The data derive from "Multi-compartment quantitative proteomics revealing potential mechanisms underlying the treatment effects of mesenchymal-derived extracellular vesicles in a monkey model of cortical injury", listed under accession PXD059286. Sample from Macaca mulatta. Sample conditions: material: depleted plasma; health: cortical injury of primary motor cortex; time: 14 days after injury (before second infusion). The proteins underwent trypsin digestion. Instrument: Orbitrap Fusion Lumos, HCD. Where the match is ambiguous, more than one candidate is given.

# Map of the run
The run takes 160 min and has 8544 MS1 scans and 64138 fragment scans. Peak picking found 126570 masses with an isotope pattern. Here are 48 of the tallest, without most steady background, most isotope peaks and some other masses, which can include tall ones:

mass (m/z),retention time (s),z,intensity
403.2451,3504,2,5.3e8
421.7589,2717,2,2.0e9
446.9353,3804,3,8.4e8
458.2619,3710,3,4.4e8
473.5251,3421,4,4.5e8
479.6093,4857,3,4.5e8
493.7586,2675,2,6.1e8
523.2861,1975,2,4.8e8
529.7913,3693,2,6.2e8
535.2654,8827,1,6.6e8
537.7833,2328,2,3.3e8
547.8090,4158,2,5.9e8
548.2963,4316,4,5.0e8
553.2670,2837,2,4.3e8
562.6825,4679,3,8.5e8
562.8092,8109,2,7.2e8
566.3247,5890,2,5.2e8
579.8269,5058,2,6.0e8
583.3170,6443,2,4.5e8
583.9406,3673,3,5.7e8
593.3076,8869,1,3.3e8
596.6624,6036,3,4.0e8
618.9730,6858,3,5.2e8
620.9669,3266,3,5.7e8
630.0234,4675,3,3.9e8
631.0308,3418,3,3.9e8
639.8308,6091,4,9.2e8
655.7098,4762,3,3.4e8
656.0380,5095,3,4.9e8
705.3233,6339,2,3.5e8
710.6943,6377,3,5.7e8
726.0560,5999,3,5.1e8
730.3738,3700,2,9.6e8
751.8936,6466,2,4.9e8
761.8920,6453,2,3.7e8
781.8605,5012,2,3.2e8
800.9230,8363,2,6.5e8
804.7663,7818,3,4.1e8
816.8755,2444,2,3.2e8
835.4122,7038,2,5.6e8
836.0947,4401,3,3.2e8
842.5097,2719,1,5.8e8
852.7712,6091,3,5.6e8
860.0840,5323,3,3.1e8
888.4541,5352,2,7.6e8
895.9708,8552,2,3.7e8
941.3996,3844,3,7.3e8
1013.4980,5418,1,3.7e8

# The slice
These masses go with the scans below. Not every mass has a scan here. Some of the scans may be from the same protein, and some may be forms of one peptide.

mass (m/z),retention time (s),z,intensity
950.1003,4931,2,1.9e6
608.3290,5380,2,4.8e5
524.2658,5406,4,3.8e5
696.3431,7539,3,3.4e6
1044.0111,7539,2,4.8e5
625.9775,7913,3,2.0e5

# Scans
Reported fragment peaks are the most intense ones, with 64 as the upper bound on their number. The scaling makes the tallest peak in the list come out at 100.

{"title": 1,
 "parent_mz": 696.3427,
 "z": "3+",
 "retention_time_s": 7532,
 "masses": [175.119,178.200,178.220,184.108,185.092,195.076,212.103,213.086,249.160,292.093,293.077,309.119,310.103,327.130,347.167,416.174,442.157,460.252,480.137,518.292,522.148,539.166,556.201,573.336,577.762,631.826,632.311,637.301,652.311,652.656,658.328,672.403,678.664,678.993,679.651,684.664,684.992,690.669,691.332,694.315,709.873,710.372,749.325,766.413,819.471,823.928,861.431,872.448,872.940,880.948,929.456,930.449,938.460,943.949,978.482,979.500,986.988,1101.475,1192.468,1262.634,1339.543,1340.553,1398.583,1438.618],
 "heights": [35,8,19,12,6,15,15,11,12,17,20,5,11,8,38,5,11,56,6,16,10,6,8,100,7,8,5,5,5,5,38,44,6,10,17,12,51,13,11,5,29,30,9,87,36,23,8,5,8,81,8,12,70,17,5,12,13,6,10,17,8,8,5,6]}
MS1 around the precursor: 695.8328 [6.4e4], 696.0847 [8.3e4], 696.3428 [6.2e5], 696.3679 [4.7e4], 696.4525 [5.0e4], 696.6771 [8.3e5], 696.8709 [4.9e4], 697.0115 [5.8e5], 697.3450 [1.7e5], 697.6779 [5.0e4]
Potential peptides:
#1 NPDNDIRPWC[+57.0215]FVLIGDR | 99%
Source protein: Coagulation factor XII (F12, F7FY72)
Peak identities: y1 at 175.119, y3 at 347.167, y4 at 460.252, y5 at 573.336, y6 at 672.403, y7 at 819.471, y8 at 979.500, y10 at 1262.634, y10++ at 631.826, y11++ at 709.873, y12++ at 766.413, y13++ at 823.928, y14++ at 880.948, y15++ at 938.460, y16++ at 986.988, y16+++ at 658.328, b2 at 212.103, b3 at 327.130, b5 at 556.201, y15-H2O++ at 929.456, y16-NH3++ at 978.482, b2-NH3 at 195.076, b3-H2O at 309.119, b3-NH3 at 310.103, b11-NH3 at 1398.583, b12-NH3++ at 749.325, a2 at 184.108, p-NH3+++ at 690.669, int. PD-CO at 185.092, int. PD at 213.086, int. PDND at 442.157, y11++ M+1 at 710.372

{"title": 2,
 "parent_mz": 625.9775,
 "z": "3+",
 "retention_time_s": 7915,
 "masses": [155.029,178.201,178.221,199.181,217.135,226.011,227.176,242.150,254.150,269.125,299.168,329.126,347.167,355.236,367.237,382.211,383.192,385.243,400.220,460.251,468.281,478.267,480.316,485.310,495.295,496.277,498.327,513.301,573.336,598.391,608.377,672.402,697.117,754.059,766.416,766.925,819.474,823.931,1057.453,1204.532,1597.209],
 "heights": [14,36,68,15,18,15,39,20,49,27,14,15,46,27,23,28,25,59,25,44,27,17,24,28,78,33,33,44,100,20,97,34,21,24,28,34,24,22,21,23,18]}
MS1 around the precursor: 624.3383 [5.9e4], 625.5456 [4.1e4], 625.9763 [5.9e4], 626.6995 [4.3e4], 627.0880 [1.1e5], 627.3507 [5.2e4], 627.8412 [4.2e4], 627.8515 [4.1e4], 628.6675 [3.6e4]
Relative to scan 1, this peptide measures about 211.10 Da lighter. The peaks in common include that scan's y3, y4, y5, y6, y7, y12++ and y13++.
Potential peptides:
#1 DNDIRPWC[+57.0215]FVLIGDR | 99%
Source protein: Coagulation factor XII (F12, F7FY72)
Peak identities: y3 at 347.167, y4 at 460.251, y5 at 573.336, y6 at 672.402, y7 at 819.474, y12++ at 766.416, y13++ at 823.931, b8 at 1057.453, b9 at 1204.532

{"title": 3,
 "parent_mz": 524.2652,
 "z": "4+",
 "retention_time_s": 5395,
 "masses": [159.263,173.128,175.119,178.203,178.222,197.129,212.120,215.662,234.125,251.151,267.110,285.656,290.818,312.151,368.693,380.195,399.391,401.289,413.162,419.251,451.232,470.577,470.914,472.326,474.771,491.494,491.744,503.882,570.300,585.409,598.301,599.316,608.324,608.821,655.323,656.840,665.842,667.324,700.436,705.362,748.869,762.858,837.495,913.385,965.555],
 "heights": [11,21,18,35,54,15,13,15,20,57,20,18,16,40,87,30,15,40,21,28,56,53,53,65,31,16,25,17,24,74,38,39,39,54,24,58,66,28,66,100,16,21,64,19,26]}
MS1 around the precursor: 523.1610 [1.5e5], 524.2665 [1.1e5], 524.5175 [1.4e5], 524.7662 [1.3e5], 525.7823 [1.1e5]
Potential peptides:
#1 LHEAFSPD[-18.0106]SYQHDLALLR | 50%
#2 LHEAFSPDS[-18.0106]YQHDLALLR | 25%
#3 LHEAFS[-18.0106]PDSYQHDLALLR | 10%
These differ only in where the modification sits.
Source protein: Coagulation factor XII (F12, F7FY72)
Peak identities, assuming the first: y1 at 175.119, y3 at 401.289, y4 at 472.326, y5 at 585.409, y6 at 700.436, y7 at 837.495, y7++ at 419.251, y8 at 965.555, y10++ at 608.324, y11++ at 656.840, y12++ at 705.362, y12+++ at 470.577, y13++ at 748.869, b2 at 251.151, b3 at 380.195, b4 at 451.232, b5 at 598.301, b13+++ at 503.882, y8-NH3++ at 474.771, y10-H2O++ at 599.316, b6-H2O at 667.324, a5 at 570.300, int. HE at 267.110, y12+++ M+1 at 470.914, y10++ M+1 at 608.821

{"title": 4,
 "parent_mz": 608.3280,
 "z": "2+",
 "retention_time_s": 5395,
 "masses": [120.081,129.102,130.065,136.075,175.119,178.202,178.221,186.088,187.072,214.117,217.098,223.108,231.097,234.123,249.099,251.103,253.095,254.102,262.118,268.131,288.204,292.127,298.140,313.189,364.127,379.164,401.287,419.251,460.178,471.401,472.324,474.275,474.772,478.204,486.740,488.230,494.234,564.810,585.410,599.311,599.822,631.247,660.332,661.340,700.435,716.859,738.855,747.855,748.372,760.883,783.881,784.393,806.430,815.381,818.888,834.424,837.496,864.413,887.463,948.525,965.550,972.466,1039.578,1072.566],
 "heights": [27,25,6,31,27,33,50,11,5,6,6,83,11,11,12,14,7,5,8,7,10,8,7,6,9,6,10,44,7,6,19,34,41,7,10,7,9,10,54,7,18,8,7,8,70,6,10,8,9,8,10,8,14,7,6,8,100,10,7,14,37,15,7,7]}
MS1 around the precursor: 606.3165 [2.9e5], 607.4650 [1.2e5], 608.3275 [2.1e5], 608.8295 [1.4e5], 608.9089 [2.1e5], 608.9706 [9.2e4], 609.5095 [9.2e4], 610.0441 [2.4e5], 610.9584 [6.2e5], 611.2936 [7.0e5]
Potential peptides:
#1 SYQHDLALLR | 99%
Source protein: Coagulation factor XII (F12, F7FY72)
Peak identities: y1 at 175.119, y2 at 288.204, y3 at 401.287, y4 at 472.324, y5 at 585.410, y6 at 700.435, y7 at 837.496, y7++ at 419.251, y8 at 965.550, y9++ at 564.810, b2 at 251.103, b3 at 379.164, b5 at 631.247, y8-NH3 at 948.525, y8-H2O++ at 474.275, y8-NH3++ at 474.772, a2 at 223.108, p-NH3++ at 599.822, int. HD at 253.095, int. YQ at 292.127, int. QHDL at 494.234, imm(Y) at 136.075

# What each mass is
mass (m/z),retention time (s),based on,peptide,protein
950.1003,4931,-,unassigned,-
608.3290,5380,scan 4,SYQHDLALLR,F12
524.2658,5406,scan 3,LHEAFSPD[-18.0106]SYQHDLALLR (site uncertain),F12
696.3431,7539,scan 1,NPDNDIRPWC[+57.0215]FVLIGDR,F12
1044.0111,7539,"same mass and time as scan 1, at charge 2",NPDNDIRPWC[+57.0215]FVLIGDR,F12
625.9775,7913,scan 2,DNDIRPWC[+57.0215]FVLIGDR,F12

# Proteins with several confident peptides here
- Scans 1, 2, 3 and 4: 4 peptides of Coagulation factor XII (F12, F7FY72). These scans cover residues 268-284 and 449-466 of its 615 residues.